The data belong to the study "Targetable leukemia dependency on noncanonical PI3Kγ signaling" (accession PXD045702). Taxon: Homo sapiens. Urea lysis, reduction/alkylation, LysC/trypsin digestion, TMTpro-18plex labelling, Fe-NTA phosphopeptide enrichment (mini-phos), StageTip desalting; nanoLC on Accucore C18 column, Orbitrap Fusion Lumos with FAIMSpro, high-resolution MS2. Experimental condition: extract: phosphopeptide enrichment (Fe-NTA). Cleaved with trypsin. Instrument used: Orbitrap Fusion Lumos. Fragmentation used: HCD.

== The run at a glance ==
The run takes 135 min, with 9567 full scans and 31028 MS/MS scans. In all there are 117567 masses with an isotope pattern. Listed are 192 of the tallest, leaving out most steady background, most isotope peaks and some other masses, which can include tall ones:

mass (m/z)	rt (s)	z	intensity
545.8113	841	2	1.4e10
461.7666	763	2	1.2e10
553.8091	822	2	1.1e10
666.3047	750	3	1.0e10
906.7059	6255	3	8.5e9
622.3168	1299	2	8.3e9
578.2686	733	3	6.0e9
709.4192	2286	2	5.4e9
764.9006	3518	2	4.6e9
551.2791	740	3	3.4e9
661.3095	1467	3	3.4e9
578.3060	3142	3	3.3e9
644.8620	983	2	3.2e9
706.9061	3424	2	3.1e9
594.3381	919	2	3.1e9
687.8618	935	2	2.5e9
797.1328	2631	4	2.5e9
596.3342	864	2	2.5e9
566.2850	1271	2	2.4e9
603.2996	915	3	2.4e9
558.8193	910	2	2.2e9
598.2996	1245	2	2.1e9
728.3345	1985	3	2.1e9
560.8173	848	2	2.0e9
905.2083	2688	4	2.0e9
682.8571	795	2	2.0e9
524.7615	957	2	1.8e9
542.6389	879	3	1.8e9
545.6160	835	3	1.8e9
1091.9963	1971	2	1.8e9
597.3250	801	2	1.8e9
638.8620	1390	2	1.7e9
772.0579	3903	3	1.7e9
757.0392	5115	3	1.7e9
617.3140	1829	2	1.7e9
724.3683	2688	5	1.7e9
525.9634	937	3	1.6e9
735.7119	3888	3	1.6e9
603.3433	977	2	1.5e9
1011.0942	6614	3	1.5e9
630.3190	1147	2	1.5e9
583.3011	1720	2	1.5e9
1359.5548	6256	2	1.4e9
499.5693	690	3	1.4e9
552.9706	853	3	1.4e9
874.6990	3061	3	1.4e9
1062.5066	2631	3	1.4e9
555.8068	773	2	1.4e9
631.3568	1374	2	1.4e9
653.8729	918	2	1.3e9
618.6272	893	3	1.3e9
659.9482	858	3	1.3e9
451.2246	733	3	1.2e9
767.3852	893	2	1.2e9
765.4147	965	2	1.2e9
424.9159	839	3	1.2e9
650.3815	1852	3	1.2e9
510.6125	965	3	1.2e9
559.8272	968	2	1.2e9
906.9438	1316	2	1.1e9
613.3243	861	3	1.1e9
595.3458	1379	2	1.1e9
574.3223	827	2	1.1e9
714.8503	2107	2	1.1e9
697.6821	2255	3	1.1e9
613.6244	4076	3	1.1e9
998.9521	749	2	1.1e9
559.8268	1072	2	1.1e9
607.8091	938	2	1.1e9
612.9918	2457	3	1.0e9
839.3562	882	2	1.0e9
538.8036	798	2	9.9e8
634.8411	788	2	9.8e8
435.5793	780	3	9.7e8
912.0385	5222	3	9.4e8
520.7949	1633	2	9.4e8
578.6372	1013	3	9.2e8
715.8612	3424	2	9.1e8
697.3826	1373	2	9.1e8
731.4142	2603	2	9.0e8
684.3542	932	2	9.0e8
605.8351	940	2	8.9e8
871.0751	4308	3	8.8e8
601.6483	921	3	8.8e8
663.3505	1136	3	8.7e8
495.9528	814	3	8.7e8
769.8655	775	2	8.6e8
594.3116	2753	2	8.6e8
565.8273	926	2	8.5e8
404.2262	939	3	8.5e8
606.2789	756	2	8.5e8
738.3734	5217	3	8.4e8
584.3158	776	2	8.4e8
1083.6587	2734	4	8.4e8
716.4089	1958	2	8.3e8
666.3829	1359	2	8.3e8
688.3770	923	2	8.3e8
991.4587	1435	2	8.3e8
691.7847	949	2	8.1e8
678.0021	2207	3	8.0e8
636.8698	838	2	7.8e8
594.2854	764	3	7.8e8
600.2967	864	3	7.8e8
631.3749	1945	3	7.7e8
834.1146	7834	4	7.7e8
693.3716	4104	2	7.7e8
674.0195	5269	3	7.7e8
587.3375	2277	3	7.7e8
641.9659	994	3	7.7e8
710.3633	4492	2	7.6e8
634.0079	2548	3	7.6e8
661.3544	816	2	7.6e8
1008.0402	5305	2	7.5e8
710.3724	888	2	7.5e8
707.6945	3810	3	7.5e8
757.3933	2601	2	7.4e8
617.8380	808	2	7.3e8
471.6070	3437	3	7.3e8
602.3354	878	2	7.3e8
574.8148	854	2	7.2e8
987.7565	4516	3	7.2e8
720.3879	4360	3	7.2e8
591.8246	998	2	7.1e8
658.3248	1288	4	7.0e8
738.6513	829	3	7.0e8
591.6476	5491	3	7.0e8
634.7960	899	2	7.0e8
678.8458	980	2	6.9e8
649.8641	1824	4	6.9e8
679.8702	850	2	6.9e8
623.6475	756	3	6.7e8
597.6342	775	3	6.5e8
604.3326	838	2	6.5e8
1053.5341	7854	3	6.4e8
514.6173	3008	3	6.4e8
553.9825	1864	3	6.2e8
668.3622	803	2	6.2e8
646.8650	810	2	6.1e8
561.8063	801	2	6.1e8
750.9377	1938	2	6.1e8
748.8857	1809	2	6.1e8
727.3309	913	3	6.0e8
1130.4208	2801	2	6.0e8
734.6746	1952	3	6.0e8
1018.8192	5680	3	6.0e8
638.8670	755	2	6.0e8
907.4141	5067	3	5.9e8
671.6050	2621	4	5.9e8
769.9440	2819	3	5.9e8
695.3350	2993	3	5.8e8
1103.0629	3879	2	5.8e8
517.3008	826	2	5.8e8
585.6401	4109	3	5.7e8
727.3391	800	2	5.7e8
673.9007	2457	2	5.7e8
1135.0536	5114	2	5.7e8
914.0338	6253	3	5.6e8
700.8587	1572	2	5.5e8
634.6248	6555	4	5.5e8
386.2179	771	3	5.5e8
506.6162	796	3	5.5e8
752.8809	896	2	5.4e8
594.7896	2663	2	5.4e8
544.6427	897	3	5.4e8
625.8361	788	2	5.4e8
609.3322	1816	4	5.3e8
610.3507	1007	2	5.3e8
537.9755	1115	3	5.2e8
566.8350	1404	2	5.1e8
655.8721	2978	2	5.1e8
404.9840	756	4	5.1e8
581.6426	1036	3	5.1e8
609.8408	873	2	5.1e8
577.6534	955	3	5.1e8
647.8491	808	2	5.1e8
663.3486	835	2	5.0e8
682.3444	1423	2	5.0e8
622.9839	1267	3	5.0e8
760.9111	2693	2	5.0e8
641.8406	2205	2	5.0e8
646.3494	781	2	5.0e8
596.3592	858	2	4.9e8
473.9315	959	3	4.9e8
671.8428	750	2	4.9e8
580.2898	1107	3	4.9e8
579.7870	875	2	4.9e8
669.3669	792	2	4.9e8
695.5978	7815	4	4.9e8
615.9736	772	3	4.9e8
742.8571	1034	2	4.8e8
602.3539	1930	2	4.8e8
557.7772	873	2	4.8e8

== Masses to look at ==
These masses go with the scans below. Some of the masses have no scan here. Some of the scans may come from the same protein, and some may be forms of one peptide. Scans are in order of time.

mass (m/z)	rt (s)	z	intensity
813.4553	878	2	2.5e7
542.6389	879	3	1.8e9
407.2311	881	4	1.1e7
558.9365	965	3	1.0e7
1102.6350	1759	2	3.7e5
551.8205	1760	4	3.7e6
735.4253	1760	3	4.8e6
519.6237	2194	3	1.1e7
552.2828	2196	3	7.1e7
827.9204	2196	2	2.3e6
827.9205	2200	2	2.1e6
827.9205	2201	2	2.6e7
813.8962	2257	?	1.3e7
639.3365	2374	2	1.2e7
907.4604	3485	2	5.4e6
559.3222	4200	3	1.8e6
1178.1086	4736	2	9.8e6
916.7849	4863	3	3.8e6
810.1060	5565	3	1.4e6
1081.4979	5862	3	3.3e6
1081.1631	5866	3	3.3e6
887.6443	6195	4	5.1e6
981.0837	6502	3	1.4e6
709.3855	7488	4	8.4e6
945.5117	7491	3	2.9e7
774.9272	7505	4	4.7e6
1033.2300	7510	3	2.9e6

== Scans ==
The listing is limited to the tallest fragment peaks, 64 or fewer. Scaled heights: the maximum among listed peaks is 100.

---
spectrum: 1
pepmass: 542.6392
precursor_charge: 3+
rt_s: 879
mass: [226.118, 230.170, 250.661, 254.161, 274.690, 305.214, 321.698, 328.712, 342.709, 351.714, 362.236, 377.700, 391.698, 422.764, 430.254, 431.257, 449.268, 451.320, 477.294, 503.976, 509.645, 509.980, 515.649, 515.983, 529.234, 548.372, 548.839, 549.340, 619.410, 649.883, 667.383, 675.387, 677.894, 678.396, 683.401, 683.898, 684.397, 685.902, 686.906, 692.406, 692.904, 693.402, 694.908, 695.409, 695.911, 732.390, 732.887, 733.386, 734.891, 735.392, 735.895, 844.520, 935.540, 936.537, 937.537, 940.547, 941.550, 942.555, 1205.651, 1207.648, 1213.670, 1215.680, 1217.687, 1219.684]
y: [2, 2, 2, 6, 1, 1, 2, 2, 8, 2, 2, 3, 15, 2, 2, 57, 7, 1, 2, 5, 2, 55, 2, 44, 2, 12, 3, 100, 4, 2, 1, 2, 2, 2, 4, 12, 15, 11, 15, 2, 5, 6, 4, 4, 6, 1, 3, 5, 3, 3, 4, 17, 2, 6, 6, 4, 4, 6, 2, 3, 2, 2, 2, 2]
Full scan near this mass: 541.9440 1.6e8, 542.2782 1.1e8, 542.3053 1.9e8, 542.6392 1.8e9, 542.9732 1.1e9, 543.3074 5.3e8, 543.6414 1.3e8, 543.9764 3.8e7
Top candidate: (+304.21)-GS(+79.97)PRPQAPK(+304.21)
Confidence: confident, 99%
Fragment annotation:
- y1, 451.320
- y2, 548.372
- y2^2+, 274.690
- y3, 619.410
- y5, 844.520
- y5^2+, 422.764
- y7^2+, 549.340
- b1, 362.236
- b2, 529.234
- b4^2+, 391.698
- b2-H3PO4, 431.257
- b4-H3PO4^2+, 342.709
- precursor-H3PO4^3+, 509.980
- int(PQ), 226.118
- int(PR), 254.161
- whole tag, 305.214

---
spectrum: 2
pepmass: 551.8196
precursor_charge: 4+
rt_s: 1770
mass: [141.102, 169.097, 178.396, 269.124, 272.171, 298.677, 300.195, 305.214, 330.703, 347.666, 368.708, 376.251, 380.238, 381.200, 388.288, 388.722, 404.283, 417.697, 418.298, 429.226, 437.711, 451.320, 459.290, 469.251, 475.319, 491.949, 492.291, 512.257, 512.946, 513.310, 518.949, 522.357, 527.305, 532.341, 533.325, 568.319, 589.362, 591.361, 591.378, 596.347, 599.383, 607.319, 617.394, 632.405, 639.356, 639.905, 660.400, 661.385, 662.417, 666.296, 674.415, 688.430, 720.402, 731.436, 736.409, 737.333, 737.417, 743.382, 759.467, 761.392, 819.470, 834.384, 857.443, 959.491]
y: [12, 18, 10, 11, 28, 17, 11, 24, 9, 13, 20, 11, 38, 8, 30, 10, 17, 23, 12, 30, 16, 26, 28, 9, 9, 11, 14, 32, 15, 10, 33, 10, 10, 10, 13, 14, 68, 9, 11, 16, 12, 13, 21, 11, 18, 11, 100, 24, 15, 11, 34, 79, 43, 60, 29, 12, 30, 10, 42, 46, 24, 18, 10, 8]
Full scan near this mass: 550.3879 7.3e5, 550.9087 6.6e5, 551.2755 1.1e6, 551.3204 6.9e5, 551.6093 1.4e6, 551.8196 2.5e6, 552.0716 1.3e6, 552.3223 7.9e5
Top candidate: (+304.21)-VAGGAAPSK(+304.21)PAS(+79.97)AK(+304.21)
Confidence: confident, 99%
Fragment annotation:
- y1, 451.320
- y2, 522.357
- y5, 857.443
- y5^2+, 429.226
- y8^2+, 737.417
- y8^3+, 491.949
- b1, 404.283
- b2, 475.319
- b3, 532.341
- b4, 589.362
- b5, 660.400
- b6, 731.436
- b9^2+, 674.415
- y3-H3PO4, 591.378
- y4-H3PO4, 662.417
- y5-H3PO4, 759.467
- y5-H3PO4^2+, 380.238
- y7-H3PO4^2+, 639.905
- y8-H3PO4^2+, 688.430
- a5, 632.405
- int(AP-CO), 141.102
- int(AP), 169.097
- int(PSK(+304.21)-H2O), 599.383
- int(PSK(+304.21)), 617.394
- whole tag, 305.214

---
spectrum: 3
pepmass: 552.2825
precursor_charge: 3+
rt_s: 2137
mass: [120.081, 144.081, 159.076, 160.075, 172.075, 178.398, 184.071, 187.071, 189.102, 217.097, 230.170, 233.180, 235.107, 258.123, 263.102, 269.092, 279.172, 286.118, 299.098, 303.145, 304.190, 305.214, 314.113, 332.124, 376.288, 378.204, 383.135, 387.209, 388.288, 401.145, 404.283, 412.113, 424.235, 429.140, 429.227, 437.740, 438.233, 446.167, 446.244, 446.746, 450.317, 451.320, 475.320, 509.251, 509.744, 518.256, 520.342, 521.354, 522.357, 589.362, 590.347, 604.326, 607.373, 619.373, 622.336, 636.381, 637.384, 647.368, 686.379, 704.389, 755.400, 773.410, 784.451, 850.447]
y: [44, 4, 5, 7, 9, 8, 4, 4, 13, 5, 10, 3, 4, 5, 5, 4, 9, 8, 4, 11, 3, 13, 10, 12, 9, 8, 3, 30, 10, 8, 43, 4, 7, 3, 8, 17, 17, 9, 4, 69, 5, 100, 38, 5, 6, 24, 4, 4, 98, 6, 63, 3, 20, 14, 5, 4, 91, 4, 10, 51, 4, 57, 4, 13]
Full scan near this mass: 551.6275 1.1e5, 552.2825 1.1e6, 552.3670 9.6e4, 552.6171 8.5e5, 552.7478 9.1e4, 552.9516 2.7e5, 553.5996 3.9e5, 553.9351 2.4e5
Top candidate: (+304.21)-VADNS(+79.97)FDAK(+304.21)
Confidence: confident, 99%
Fragment annotation:
- y1, 451.320
- y2, 522.357
- y3, 637.384
- y4, 784.451
- b1, 404.283
- b2, 475.320
- b3, 590.347
- b4, 704.389
- y3-H2O, 619.373
- b4-H2O, 686.379
- b5-H3PO4, 773.410
- a1, 376.288
- int(AD-CO), 159.076
- int(AD), 187.071
- int(FD-CO), 235.107
- int(FD), 263.102
- immonium F, 120.081
- whole tag, 305.214

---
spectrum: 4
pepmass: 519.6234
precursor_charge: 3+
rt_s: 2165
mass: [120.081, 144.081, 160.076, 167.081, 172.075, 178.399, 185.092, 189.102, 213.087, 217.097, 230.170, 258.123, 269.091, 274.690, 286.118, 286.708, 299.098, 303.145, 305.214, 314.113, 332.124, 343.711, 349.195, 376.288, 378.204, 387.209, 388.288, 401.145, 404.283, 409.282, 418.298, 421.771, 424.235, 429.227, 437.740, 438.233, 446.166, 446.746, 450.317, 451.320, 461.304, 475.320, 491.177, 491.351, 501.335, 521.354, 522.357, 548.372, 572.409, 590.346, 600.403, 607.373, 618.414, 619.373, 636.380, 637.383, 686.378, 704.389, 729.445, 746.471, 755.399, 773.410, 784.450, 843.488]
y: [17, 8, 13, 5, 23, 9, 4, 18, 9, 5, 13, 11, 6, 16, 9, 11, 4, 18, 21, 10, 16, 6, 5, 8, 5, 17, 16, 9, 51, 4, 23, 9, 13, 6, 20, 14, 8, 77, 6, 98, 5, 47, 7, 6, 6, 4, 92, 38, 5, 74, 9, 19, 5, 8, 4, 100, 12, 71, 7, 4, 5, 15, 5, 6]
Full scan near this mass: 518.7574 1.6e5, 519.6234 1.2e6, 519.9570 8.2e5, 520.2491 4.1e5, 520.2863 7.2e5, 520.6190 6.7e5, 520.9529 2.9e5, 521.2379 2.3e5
Against scan 3, the neutral mass is about 97.98 Da lighter. The peaks in common include that scan's b1, b2, b3, b4, y1, y2, y3 and y4.
Top candidate: (+304.21)-VADNS(-18.01)FDAK(+304.21)
Confidence: probable, 90%
Fragment annotation:
- y1, 451.320
- y2, 522.357
- y3, 637.383
- y4, 784.450
- b1, 404.283
- b2, 475.320
- b3, 590.346
- b4, 704.389
- b5, 773.410
- y3-H2O, 619.373
- b4-H2O, 686.378
- b5-H2O, 755.399
- a1, 376.288
- int(S(-18.01)F-CO), 189.102
- int(S(-18.01)F), 217.097
- int(DNS(-18.01)), 299.098
- int(S(-18.01)FD-H2O), 314.113
- int(S(-18.01)FD), 332.124
- int(DNS(-18.01)F), 446.166
- immonium F, 120.081
- whole tag, 305.214

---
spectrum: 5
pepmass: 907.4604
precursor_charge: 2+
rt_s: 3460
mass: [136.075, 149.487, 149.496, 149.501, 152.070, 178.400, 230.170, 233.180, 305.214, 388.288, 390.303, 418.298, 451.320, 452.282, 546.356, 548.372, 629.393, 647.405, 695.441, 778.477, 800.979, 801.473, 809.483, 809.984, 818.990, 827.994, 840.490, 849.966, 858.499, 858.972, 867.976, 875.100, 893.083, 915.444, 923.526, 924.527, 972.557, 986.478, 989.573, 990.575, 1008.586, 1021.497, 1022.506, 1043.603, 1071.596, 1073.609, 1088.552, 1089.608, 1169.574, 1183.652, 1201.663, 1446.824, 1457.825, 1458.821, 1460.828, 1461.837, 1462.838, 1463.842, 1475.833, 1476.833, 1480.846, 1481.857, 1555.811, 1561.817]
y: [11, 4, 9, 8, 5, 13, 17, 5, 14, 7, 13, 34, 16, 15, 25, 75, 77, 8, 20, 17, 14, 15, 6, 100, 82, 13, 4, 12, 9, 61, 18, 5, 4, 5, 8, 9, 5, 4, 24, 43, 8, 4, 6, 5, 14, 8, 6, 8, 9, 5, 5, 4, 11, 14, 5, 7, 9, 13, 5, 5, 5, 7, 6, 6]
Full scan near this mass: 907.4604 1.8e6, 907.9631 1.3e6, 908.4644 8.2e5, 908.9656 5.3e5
Top candidate: (+304.21)-LQT(+79.97)PNT(+79.97)FPK(+304.21)
Confidence: confident, 99%
Fragment annotation:
- y1, 451.320
- y2, 548.372
- y3, 695.441
- b1, 418.298
- b2, 546.356
- y4-H3PO4, 778.477
- y6-H3PO4, 989.573
- b3-H3PO4, 629.393
- b5-H3PO4, 840.490
- b6-H3PO4, 1021.497
- a1, 390.303
- whole tag, 305.214

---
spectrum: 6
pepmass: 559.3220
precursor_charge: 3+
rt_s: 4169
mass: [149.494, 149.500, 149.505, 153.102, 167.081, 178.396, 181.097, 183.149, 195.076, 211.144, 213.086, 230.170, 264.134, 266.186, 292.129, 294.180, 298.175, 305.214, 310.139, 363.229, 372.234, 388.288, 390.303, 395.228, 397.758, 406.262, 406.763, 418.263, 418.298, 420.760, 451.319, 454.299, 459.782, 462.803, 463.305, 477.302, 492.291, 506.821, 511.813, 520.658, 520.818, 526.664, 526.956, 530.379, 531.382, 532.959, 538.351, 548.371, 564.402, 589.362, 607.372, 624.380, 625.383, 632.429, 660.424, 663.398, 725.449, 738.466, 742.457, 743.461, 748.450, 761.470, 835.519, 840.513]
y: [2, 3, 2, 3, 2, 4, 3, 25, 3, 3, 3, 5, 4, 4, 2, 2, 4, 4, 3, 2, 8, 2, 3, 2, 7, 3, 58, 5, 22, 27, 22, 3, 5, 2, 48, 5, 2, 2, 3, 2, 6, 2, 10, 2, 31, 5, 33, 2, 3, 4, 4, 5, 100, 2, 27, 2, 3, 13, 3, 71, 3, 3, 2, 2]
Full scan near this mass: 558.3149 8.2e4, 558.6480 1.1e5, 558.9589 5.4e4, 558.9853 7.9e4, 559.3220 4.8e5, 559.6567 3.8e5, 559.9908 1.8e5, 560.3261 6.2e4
Top candidate: (+304.21)-LLET(+79.97)PISSK(+304.21)
Confidence: confident, 99%
Fragment annotation:
- y1, 451.319
- y2, 538.351
- y3, 625.383
- y4, 738.466
- y5, 835.519
- y5^2+, 418.263
- b1, 418.298
- b2, 531.382
- b3, 660.424
- y3-H2O, 607.372
- y6-H3PO4^2+, 459.782
- b4-H3PO4, 743.461
- b5-H3PO4, 840.513
- a1, 390.303
- a3, 632.429
- precursor-H3PO4^3+, 526.664
- int(PI-CO), 183.149
- int(PI), 211.144
- int(PIS), 298.175
- whole tag, 305.214

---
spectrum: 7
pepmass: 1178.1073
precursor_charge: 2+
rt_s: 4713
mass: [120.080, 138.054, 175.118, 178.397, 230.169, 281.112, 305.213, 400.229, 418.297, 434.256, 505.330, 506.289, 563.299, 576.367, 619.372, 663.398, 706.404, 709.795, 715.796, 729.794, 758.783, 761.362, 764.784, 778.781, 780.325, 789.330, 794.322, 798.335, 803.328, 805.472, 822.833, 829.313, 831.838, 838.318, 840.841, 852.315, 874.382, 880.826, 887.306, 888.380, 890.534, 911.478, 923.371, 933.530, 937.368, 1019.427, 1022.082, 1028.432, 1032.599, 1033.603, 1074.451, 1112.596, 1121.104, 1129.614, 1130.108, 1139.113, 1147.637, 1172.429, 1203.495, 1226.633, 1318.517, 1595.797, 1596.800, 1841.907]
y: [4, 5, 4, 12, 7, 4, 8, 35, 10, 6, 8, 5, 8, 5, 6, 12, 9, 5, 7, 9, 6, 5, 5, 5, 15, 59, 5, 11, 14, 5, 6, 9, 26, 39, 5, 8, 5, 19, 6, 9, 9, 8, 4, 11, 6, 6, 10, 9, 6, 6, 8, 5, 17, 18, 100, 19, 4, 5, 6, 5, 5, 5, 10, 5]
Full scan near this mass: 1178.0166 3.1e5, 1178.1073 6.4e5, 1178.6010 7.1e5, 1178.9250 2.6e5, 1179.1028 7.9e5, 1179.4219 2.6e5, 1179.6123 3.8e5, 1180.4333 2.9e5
Top candidate: (+304.21)-GGSISVQVNSIK(+304.21)FDS(+79.97)E
Confidence: likely, 80%
Alternative assignments: (+304.21)-GGSISVQVNS(+79.97)IK(+304.21)FDSE, unlikely, 5%
Too few site-determining ions to place the modification firmly.
Fragment annotation (first sequence):
- b3, 506.289
- b4, 619.372
- b5, 706.404
- b6, 805.472
- b7, 933.530
- b8, 1032.599
- y5-H3PO4, 911.478
- b9-NH3, 1129.614
- immonium F, 120.080
- whole tag, 305.213
- b8 M+1, 1033.603

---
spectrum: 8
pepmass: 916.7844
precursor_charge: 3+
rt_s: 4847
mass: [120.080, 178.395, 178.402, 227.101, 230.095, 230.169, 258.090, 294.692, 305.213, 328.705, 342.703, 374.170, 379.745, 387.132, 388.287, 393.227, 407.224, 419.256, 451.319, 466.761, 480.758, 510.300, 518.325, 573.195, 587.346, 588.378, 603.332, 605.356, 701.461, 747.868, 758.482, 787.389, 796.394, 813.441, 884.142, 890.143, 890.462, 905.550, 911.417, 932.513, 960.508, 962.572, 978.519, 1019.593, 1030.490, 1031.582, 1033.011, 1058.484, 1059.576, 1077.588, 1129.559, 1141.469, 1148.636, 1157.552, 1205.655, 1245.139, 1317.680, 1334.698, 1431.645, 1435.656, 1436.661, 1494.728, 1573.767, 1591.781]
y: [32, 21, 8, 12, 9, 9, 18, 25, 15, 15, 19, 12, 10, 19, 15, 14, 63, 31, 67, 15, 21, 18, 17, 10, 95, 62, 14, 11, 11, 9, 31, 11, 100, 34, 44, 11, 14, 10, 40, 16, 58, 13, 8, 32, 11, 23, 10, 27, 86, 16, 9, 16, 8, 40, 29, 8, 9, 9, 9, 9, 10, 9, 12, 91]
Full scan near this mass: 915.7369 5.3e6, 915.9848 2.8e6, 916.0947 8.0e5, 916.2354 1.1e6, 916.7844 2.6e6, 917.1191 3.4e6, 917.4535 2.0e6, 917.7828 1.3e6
Top candidate: (+304.21)-NVS(+79.97)PEFVPC(+57.02)EGEGGFGLHK(+304.21)
Confidence: confident, 99%
Fragment annotation:
- y1, 451.319
- y2, 588.378
- y2^2+, 294.692
- y3, 701.461
- y4, 758.482
- y4^2+, 379.745
- y5, 905.550
- y6, 962.572
- y7, 1019.593
- y7^2+, 510.300
- y8, 1148.636
- y9, 1205.655
- y9^2+, 603.332
- y10, 1334.698
- y11, 1494.728
- y11^2+, 747.868
- y12, 1591.781
- y12^2+, 796.394
- b1, 419.256
- b2, 518.325
- b5, 911.417
- b6, 1058.484
- b7, 1157.552
- y10-NH3, 1317.680
- y12-H2O, 1573.767
- y12-H2O^2+, 787.389
- b3-H3PO4, 587.346
- b5-H3PO4, 813.441
- b6-H3PO4, 960.508
- b7-H3PO4, 1059.576
- a6, 1030.490
- a7, 1129.559
- int(PE), 227.101
- int(PC(+57.02)-CO), 230.095
- int(PC(+57.02)), 258.090
- int(PEF), 374.170
- int(PC(+57.02)E), 387.132
- int(PC(+57.02)EGE), 573.195
- immonium F, 120.080
- whole tag, 305.213

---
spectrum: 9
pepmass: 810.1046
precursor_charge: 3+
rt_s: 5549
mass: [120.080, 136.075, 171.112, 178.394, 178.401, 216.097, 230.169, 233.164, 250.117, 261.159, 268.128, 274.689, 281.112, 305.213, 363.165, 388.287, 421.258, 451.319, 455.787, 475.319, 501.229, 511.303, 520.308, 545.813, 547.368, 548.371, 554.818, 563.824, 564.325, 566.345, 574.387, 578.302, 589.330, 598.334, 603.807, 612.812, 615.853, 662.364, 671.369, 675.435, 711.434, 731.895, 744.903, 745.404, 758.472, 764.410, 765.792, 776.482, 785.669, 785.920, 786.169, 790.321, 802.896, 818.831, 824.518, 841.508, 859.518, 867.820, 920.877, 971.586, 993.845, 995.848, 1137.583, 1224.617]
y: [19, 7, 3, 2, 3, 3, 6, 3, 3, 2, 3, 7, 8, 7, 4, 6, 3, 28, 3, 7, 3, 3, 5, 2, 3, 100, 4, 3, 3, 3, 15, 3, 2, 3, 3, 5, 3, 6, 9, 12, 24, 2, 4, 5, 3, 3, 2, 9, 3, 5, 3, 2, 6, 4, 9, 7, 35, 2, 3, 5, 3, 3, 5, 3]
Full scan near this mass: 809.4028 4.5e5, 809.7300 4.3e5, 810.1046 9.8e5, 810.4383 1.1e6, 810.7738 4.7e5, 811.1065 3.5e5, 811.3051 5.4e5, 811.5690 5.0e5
Top candidate: (+304.21)-GLVTTT(+79.97)PTSSQFLYPK(+304.21)
Confidence: probable, 95%
Fragment annotation:
- y1, 451.319
- y2, 548.371
- y2^2+, 274.689
- y3, 711.434
- y4, 824.518
- y5, 971.586
- b2, 475.319
- b3, 574.387
- b4, 675.435
- b5, 776.482
- b5-H2O, 758.472
- b6-H3PO4, 859.518
- b8-H2O, 1137.583
- b9-H2O, 1224.617
- int(SQ), 216.097
- int(FL-CO), 233.164
- int(FL), 261.159
- int(SQF), 363.165
- int(PTSSQ), 501.229
- immonium F, 120.080
- immonium Y, 136.075
- whole tag, 305.213

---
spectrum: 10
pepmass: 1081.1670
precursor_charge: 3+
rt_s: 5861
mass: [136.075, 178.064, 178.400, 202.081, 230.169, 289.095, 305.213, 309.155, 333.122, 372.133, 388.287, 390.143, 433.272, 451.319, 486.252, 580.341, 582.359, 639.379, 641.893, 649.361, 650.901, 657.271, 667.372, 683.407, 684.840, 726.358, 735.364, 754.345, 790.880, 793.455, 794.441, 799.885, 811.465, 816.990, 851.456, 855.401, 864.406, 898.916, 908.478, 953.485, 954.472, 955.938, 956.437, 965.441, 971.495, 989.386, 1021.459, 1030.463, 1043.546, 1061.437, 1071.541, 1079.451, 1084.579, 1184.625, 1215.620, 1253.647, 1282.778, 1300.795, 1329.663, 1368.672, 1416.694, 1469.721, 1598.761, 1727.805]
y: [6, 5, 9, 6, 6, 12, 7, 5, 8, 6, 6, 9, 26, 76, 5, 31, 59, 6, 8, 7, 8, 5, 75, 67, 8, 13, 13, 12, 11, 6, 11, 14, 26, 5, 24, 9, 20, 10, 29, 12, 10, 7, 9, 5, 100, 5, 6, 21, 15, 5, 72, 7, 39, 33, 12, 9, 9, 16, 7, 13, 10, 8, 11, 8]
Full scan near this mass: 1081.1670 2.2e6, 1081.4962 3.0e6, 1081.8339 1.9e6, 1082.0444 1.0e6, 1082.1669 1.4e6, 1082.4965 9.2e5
Top candidate: (+304.21)-QFSPSGYLS(+79.97)DTEESNMIC(+57.02)QTMK(+304.21)
Confidence: probable, 95%
Fragment annotation:
- y1, 451.319
- y2, 582.359
- y3, 683.407
- y4, 811.465
- y5, 971.495
- y5^2+, 486.252
- y6, 1084.579
- y7, 1215.620
- y8, 1329.663
- y9, 1416.694
- b1, 433.272
- b2, 580.341
- b3, 667.372
- b5, 851.456
- b6, 908.478
- b7, 1071.541
- b8, 1184.625
- y4-H2O, 793.455
- y4-NH3, 794.441
- y5-H2O, 953.485
- y5-NH3, 954.472
- b3-H2O, 649.361
- b9-H3PO4, 1253.647
- b10-H3PO4, 1368.672
- b11-H3PO4, 1469.721
- b12-H3PO4, 1598.761
- b13-H3PO4, 1727.805
- a3, 639.379
- a7, 1043.546
- int(SN), 202.081
- int(C(+57.02)Q), 289.095
- int(SNM), 333.122
- int(C(+57.02)QT-H2O), 372.133
- int(C(+57.02)QT), 390.143
- immonium Y, 136.075
- whole tag, 305.213

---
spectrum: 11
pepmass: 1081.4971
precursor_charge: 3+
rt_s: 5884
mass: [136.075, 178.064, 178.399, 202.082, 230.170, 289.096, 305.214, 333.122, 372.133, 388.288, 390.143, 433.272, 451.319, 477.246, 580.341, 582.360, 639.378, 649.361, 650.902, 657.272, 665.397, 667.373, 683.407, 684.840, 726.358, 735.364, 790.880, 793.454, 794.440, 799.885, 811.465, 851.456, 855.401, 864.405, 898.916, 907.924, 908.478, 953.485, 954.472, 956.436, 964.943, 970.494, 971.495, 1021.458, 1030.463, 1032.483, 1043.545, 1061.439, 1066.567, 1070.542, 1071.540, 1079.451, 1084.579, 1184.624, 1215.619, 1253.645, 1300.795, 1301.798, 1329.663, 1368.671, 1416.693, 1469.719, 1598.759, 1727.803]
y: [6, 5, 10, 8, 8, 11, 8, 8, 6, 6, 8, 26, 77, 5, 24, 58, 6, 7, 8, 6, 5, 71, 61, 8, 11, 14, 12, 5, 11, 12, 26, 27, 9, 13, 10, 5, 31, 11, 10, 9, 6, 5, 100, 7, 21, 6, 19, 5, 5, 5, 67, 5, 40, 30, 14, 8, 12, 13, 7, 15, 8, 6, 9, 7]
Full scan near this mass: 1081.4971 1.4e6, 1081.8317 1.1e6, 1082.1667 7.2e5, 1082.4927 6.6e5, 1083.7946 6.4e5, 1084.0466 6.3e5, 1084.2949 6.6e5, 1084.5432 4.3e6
Top candidate: (+304.21)-QFSPSGYLS(+79.97)DTEESNMIC(+57.02)QTMK(+304.21) picked at isotope +1
Confidence: probable, 95%
Fragment annotation:
- y1, 451.319
- y2, 582.360
- y3, 683.407
- y4, 811.465
- y5, 971.495
- y6, 1084.579
- y7, 1215.619
- y8, 1329.663
- y9, 1416.693
- b1, 433.272
- b2, 580.341
- b3, 667.373
- b5, 851.456
- b6, 908.478
- b7, 1071.540
- b8, 1184.624
- y3-H2O, 665.397
- y4-H2O, 793.454
- y4-NH3, 794.440
- y5-H2O, 953.485
- y5-NH3, 954.472
- y5-H2O^2+, 477.246
- y6-H2O, 1066.567
- b3-H2O, 649.361
- b9-H3PO4, 1253.645
- b10-H3PO4, 1368.671
- b11-H3PO4, 1469.719
- b12-H3PO4, 1598.759
- b13-H3PO4, 1727.803
- a3, 639.378
- a7, 1043.545
- int(SN), 202.082
- int(C(+57.02)Q), 289.096
- int(SNM), 333.122
- int(C(+57.02)QT-H2O), 372.133
- int(C(+57.02)QT), 390.143
- immonium Y, 136.075
- whole tag, 305.214

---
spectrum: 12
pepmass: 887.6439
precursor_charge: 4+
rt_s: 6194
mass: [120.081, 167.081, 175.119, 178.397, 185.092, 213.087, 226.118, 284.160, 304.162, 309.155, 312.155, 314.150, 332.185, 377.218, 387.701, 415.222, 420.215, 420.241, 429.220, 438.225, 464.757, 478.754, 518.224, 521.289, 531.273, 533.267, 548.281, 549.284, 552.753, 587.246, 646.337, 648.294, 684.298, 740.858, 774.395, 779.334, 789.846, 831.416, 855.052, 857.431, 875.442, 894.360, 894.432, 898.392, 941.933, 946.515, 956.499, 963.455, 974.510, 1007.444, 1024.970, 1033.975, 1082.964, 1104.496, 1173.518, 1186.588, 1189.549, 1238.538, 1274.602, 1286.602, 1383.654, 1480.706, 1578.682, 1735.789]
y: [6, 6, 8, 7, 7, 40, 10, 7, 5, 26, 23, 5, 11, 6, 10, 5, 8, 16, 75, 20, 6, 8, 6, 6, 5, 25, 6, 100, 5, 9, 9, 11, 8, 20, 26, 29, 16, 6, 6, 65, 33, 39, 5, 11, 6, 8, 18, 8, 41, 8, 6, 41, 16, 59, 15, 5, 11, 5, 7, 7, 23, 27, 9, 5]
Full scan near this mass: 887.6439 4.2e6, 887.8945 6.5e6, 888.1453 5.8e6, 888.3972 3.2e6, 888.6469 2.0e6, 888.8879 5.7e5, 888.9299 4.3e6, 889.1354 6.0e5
Top candidate: (+304.21)-DEPQTVPDVPSFGES(+79.97)PPLS(+79.97)PIDMDTQER
Confidence: likely, 70%
Alternative assignments: (+304.21)-DEPQTVPDVPS(+79.97)FGESPPLS(+79.97)PIDMDTQER, unlikely, 30%
Too few site-determining ions to place the modification firmly.
Fragment annotation (first sequence):
- y1, 175.119
- y2, 304.162
- y4, 533.267
- y5, 648.294
- y6, 779.334
- y7, 894.360
- y8, 1007.444
- y9, 1104.496
- y9^2+, 552.753
- y13, 1578.682
- y13^2+, 789.846
- b1, 420.241
- b2, 549.284
- b3, 646.337
- b4, 774.395
- b5, 875.442
- b6, 974.510
- b8, 1186.588
- y10-H3PO4, 1173.518
- y11-H3PO4, 1286.602
- y12-H3PO4, 1383.654
- y13-H3PO4, 1480.706
- y13-H3PO4^2+, 740.858
- y19-H3PO4^2+, 1082.964
- y22-H3PO4^2+, 1238.538
- b2-H2O, 531.273
- b5-H2O, 857.431
- b6-H2O, 956.499
- a2, 521.289
- a6, 946.515
- int(PS-H2O), 167.081
- int(PS), 185.092
- int(PD), 213.087
- int(PQ), 226.118
- int(VPS), 284.160
- int(VPD), 312.155
- int(PSFGE), 518.224
- immonium F, 120.081

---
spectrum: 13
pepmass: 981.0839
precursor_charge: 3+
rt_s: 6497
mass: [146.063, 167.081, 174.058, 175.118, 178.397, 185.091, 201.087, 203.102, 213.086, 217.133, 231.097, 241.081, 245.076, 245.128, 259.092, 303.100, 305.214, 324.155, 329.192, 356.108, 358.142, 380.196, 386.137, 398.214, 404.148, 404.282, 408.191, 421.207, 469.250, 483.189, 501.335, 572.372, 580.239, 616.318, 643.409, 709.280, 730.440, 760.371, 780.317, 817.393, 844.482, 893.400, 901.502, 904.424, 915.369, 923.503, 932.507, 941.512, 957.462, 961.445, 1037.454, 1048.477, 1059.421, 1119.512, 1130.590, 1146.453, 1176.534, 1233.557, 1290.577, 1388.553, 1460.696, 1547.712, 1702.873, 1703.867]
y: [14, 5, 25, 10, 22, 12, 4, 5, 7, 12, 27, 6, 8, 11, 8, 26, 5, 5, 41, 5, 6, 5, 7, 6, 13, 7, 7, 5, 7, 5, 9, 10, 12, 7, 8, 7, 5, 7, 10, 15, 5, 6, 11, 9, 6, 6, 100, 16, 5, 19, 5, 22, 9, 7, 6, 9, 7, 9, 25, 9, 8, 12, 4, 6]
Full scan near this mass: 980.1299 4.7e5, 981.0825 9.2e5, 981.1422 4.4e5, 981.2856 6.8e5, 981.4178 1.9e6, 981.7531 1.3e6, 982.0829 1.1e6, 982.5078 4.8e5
Top candidate: (+42.01)-METPFYGDEALSGLGGGASGSGGSFAS(+79.97)PGR
Confidence: confident, 99%
Fragment annotation:
- y1, 175.118
- y3, 329.192
- y9, 915.369
- y11, 1059.421
- y12, 1146.453
- y16, 1388.553
- y23^2+, 1037.454
- b1, 174.058
- b2, 303.100
- b3, 404.148
- y4-H3PO4, 398.214
- y5-H3PO4, 469.250
- y6-H3PO4, 616.318
- y8-H3PO4, 760.371
- y9-H3PO4, 817.393
- y10-H3PO4, 904.424
- y11-H3PO4, 961.445
- y12-H3PO4, 1048.477
- y13-H3PO4, 1119.512
- y14-H3PO4, 1176.534
- y15-H3PO4, 1233.557
- y16-H3PO4, 1290.577
- y18-H3PO4, 1460.696
- y19-H3PO4, 1547.712
- b3-H2O, 386.137
- b4-H2O, 483.189
- a1, 146.063
- int(EA), 201.087
- int(ET-CO), 203.102
- int(ET-H2O), 213.086
- int(PF-CO), 217.133
- int(ET), 231.097
- int(DE), 245.076
- int(PF), 245.128
- int(PFY), 408.191
- int(PFYGD), 580.239
- int(PFYGDE), 709.280

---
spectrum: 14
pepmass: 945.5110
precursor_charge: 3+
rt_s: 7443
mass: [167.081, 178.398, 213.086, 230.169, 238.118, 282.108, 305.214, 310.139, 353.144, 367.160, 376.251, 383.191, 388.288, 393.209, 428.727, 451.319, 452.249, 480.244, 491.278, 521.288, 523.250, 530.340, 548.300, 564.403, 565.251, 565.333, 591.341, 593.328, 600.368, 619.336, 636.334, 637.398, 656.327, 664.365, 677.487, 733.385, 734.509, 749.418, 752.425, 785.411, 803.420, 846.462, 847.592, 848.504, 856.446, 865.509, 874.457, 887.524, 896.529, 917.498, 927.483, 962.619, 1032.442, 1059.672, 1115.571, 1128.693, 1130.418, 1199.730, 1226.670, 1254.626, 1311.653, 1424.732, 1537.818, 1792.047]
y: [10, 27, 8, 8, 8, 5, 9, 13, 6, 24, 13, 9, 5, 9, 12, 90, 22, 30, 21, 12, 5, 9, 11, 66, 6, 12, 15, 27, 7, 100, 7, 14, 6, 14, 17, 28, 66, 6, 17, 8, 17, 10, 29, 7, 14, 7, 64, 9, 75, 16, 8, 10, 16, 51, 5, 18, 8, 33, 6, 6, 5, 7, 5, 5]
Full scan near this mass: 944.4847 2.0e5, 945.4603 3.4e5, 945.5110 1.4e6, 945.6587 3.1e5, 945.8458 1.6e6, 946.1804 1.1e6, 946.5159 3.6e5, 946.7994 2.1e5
Top candidate: (+304.21)-ADGAPSAAPPDGLLAS(+79.97)PDLGLLK(+304.21)
Confidence: confident, 99%
Fragment annotation:
- y1, 451.319
- y2, 564.403
- y3, 677.487
- y4, 734.509
- y5, 847.592
- y6, 962.619
- y7, 1059.672
- y7^2+, 530.340
- y8, 1226.670
- b1, 376.251
- b2, 491.278
- b3, 548.300
- b4, 619.336
- b6, 803.420
- b7, 874.457
- b11, 1254.626
- b12, 1311.653
- b13, 1424.732
- b14, 1537.818
- y8-H3PO4, 1128.693
- y9-H3PO4, 1199.730
- y9-H3PO4^2+, 600.368
- y15-H3PO4, 1792.047
- y15-H3PO4^2+, 896.529
- b6-H2O, 785.411
- b7-H2O, 856.446
- b8-H2O, 927.483
- a4, 591.341
- a7, 846.462
- int(PD), 213.086
- int(PPD), 310.139
- int(PPDG), 367.160
- int(PDGL), 383.191
- int(PPDGL), 480.244
- int(PPDGLL), 593.328
- whole tag, 305.214

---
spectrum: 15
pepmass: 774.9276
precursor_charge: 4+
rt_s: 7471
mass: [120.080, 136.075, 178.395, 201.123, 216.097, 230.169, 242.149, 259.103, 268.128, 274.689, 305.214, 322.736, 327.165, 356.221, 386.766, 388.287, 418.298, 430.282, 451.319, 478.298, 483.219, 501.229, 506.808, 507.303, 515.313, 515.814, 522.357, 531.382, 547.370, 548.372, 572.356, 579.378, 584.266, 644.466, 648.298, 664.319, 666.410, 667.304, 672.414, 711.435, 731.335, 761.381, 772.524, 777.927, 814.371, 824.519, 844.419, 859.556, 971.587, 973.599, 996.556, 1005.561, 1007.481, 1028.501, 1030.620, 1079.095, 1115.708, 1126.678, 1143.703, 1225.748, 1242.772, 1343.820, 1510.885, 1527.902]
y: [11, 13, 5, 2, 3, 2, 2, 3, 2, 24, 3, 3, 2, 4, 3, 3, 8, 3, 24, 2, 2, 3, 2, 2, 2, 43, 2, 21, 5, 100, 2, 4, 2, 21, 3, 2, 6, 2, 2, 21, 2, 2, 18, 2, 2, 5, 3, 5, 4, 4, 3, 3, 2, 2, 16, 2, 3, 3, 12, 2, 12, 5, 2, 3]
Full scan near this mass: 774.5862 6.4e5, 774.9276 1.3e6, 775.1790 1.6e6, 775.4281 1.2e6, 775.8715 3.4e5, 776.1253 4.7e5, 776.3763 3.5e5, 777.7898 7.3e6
Against scan 9, the neutral mass is about 668.39 Da heavier. Shared peaks include that scan's y1, y2, y2^2+, y3, y4 and y5. Shifted by that mass: that scan's b2 to 1143.703 (b8 here), b3 to 1242.772 (b9 here), b4 to 1343.820 (b10 here).
Top candidate: (+304.21)-LIIQSNGLVTTT(+79.97)PTSSQFLYPK(+304.21)
Confidence: possible, 50%
Alternative assignments: (+304.21)-LIIQSNGLVTTTPTS(+79.97)SQFLYPK(+304.21), unlikely, 20%; (+304.21)-LIIQSNGLVTTTPTSS(+79.97)QFLYPK(+304.21), unlikely, 15%; (+304.21)-LIIQSNGLVTTTPT(+79.97)SSQFLYPK(+304.21), unlikely, 10%
Too few site-determining ions to place the modification firmly.
Fragment annotation (first sequence):
- y1, 451.319
- y2, 548.372
- y2^2+, 274.689
- y3, 711.435
- y3^2+, 356.221
- y4, 824.519
- y5, 971.587
- b1, 418.298
- b2, 531.382
- b3, 644.466
- b4, 772.524
- b5, 859.556
- b6, 973.599
- b7, 1030.620
- b8, 1143.703
- b9, 1242.772
- b10, 1343.820
- y11-H3PO4^2+, 777.927
- b8-NH3, 1126.678
- b9-NH3, 1225.748
- b12-H3PO4, 1527.902
- a8, 1115.708
- int(VT), 201.123
- int(QS), 216.097
- int(IQ), 242.149
- int(SNG), 259.103
- int(PTSSQ), 501.229
- int(PTSSQF), 648.298
- immonium F, 120.080
- immonium Y, 136.075
- whole tag, 305.214

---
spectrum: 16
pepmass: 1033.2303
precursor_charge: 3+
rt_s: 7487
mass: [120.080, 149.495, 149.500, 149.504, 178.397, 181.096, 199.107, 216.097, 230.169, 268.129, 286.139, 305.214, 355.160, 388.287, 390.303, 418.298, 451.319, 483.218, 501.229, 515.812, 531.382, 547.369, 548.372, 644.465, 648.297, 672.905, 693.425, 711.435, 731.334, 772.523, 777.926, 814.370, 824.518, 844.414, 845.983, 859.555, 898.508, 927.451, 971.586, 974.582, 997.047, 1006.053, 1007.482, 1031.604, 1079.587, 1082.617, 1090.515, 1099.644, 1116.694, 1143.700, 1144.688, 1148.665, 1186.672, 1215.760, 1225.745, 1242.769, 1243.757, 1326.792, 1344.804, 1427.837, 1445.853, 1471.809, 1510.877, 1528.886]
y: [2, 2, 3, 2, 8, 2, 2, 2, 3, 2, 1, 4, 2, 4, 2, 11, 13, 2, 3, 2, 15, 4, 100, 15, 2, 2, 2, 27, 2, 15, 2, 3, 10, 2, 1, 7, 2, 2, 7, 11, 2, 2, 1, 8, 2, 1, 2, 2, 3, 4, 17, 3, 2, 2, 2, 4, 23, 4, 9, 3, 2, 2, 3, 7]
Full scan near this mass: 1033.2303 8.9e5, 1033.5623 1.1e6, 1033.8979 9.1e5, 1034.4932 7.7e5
Compared with scan 9, the neutral mass is about 669.38 Da heavier. Shared peaks include that scan's y1, y2, y3, y4 and y5. Shifted by that mass: that scan's b2 to 1144.688 (b8 here), b3 to 1243.757 (b9 here), b4 to 1344.804 (b10 here).
Top candidate: (+304.21)-LIIQSN(+0.98)GLVTT(+79.97)TPTSSQFLYPK(+304.21)
Confidence: probable, 90%
Fragment annotation:
- y1, 451.319
- y2, 548.372
- y3, 711.435
- y4, 824.518
- y5, 971.586
- y6, 1099.644
- y7, 1186.672
- y10, 1471.809
- b1, 418.298
- b2, 531.382
- b3, 644.465
- b4, 772.523
- b5, 859.555
- b6, 974.582
- b7, 1031.604
- b8, 1144.688
- b9, 1243.757
- b10, 1344.804
- y3-H2O, 693.425
- y6-NH3, 1082.617
- y11-H2O^2+, 777.926
- b9-H2O, 1225.745
- b10-H2O, 1326.792
- b11-H3PO4, 1427.837
- b12-H3PO4, 1528.886
- a1, 390.303
- a8, 1116.694
- a9, 1215.760
- int(TP-H2O), 181.096
- int(TP), 199.107
- int(QS), 216.097
- int(N(+0.98)GL), 286.139
- int(PTSSQ), 501.229
- int(PTSSQF), 648.297
- immonium F, 120.080
- whole tag, 305.214

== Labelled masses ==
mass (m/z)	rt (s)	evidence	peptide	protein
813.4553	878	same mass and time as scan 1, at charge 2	(+304.21)-GS(+79.97)PRPQAPK(+304.21)	NOLC1
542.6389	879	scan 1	(+304.21)-GS(+79.97)PRPQAPK(+304.21)	NOLC1
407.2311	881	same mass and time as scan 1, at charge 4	(+304.21)-GS(+79.97)PRPQAPK(+304.21)	NOLC1
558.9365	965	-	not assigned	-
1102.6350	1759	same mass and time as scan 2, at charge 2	(+304.21)-VAGGAAPSK(+304.21)PAS(+79.97)AK(+304.21)	NOLC1
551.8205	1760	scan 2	(+304.21)-VAGGAAPSK(+304.21)PAS(+79.97)AK(+304.21)	NOLC1
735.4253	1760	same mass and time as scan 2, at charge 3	(+304.21)-VAGGAAPSK(+304.21)PAS(+79.97)AK(+304.21)	NOLC1
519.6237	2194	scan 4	(+304.21)-VADNS(-18.01)FDAK(+304.21)	NOLC1
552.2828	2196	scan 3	(+304.21)-VADNS(+79.97)FDAK(+304.21)	NOLC1
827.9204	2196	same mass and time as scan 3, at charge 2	(+304.21)-VADNS(+79.97)FDAK(+304.21)	NOLC1
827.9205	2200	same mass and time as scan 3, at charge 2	(+304.21)-VADNS(+79.97)FDAK(+304.21)	NOLC1
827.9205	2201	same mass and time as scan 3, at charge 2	(+304.21)-VADNS(+79.97)FDAK(+304.21)	NOLC1
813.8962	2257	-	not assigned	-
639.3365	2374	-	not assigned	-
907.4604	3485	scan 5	(+304.21)-LQT(+79.97)PNT(+79.97)FPK(+304.21)	NOLC1
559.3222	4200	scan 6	(+304.21)-LLET(+79.97)PISSK(+304.21)	CEP152
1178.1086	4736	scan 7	(+304.21)-GGSISVQVNSIK(+304.21)FDS(+79.97)E (site uncertain)	NOLC1
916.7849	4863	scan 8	(+304.21)-NVS(+79.97)PEFVPC(+57.02)EGEGGFGLHK(+304.21)	CEP152
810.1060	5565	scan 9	(+304.21)-GLVTTT(+79.97)PTSSQFLYPK(+304.21)	JUND
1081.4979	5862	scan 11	(+304.21)-QFSPSGYLS(+79.97)DTEESNMIC(+57.02)QTMK(+304.21) picked at isotope +1	CEP152
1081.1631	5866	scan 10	(+304.21)-QFSPSGYLS(+79.97)DTEESNMIC(+57.02)QTMK(+304.21)	CEP152
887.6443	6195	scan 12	(+304.21)-DEPQTVPDVPSFGES(+79.97)PPLS(+79.97)PIDMDTQER (site uncertain)	JUND
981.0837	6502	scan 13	(+42.01)-METPFYGDEALSGLGGGASGSGGSFAS(+79.97)PGR	JUND
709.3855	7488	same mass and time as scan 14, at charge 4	(+304.21)-ADGAPSAAPPDGLLAS(+79.97)PDLGLLK(+304.21)	JUND
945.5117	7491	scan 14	(+304.21)-ADGAPSAAPPDGLLAS(+79.97)PDLGLLK(+304.21)	JUND
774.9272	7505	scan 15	(+304.21)-LIIQSNGLVTTT(+79.97)PTSSQFLYPK(+304.21) (site uncertain)	JUND
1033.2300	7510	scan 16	(+304.21)-LIIQSN(+0.98)GLVTT(+79.97)TPTSSQFLYPK(+304.21)	JUND

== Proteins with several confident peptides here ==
- Scans 1, 2, 3, 4, 5 and 7: 5 peptides of Nucleolar and coiled-body phosphoprotein 1 (NOLC1, Q14978). These scans cover residues 497-510, 537-545, 605-613, 639-647 and 684-699 of its 699 residues.
- Scans 6, 8, 10 and 11: 3 peptides of Centrosomal protein of 152 kDa (CEP152, O94986). These scans cover residues 1348-1356, 1459-1477 and 1610-1631 of its 1710 residues.
- Scans 9, 12, 13, 14, 15 and 16: 5 peptides of Transcription factor JunD (JUND, P17535). These scans cover residues 1-30, 75-97, 106-127 and 241-268 of its 347 residues.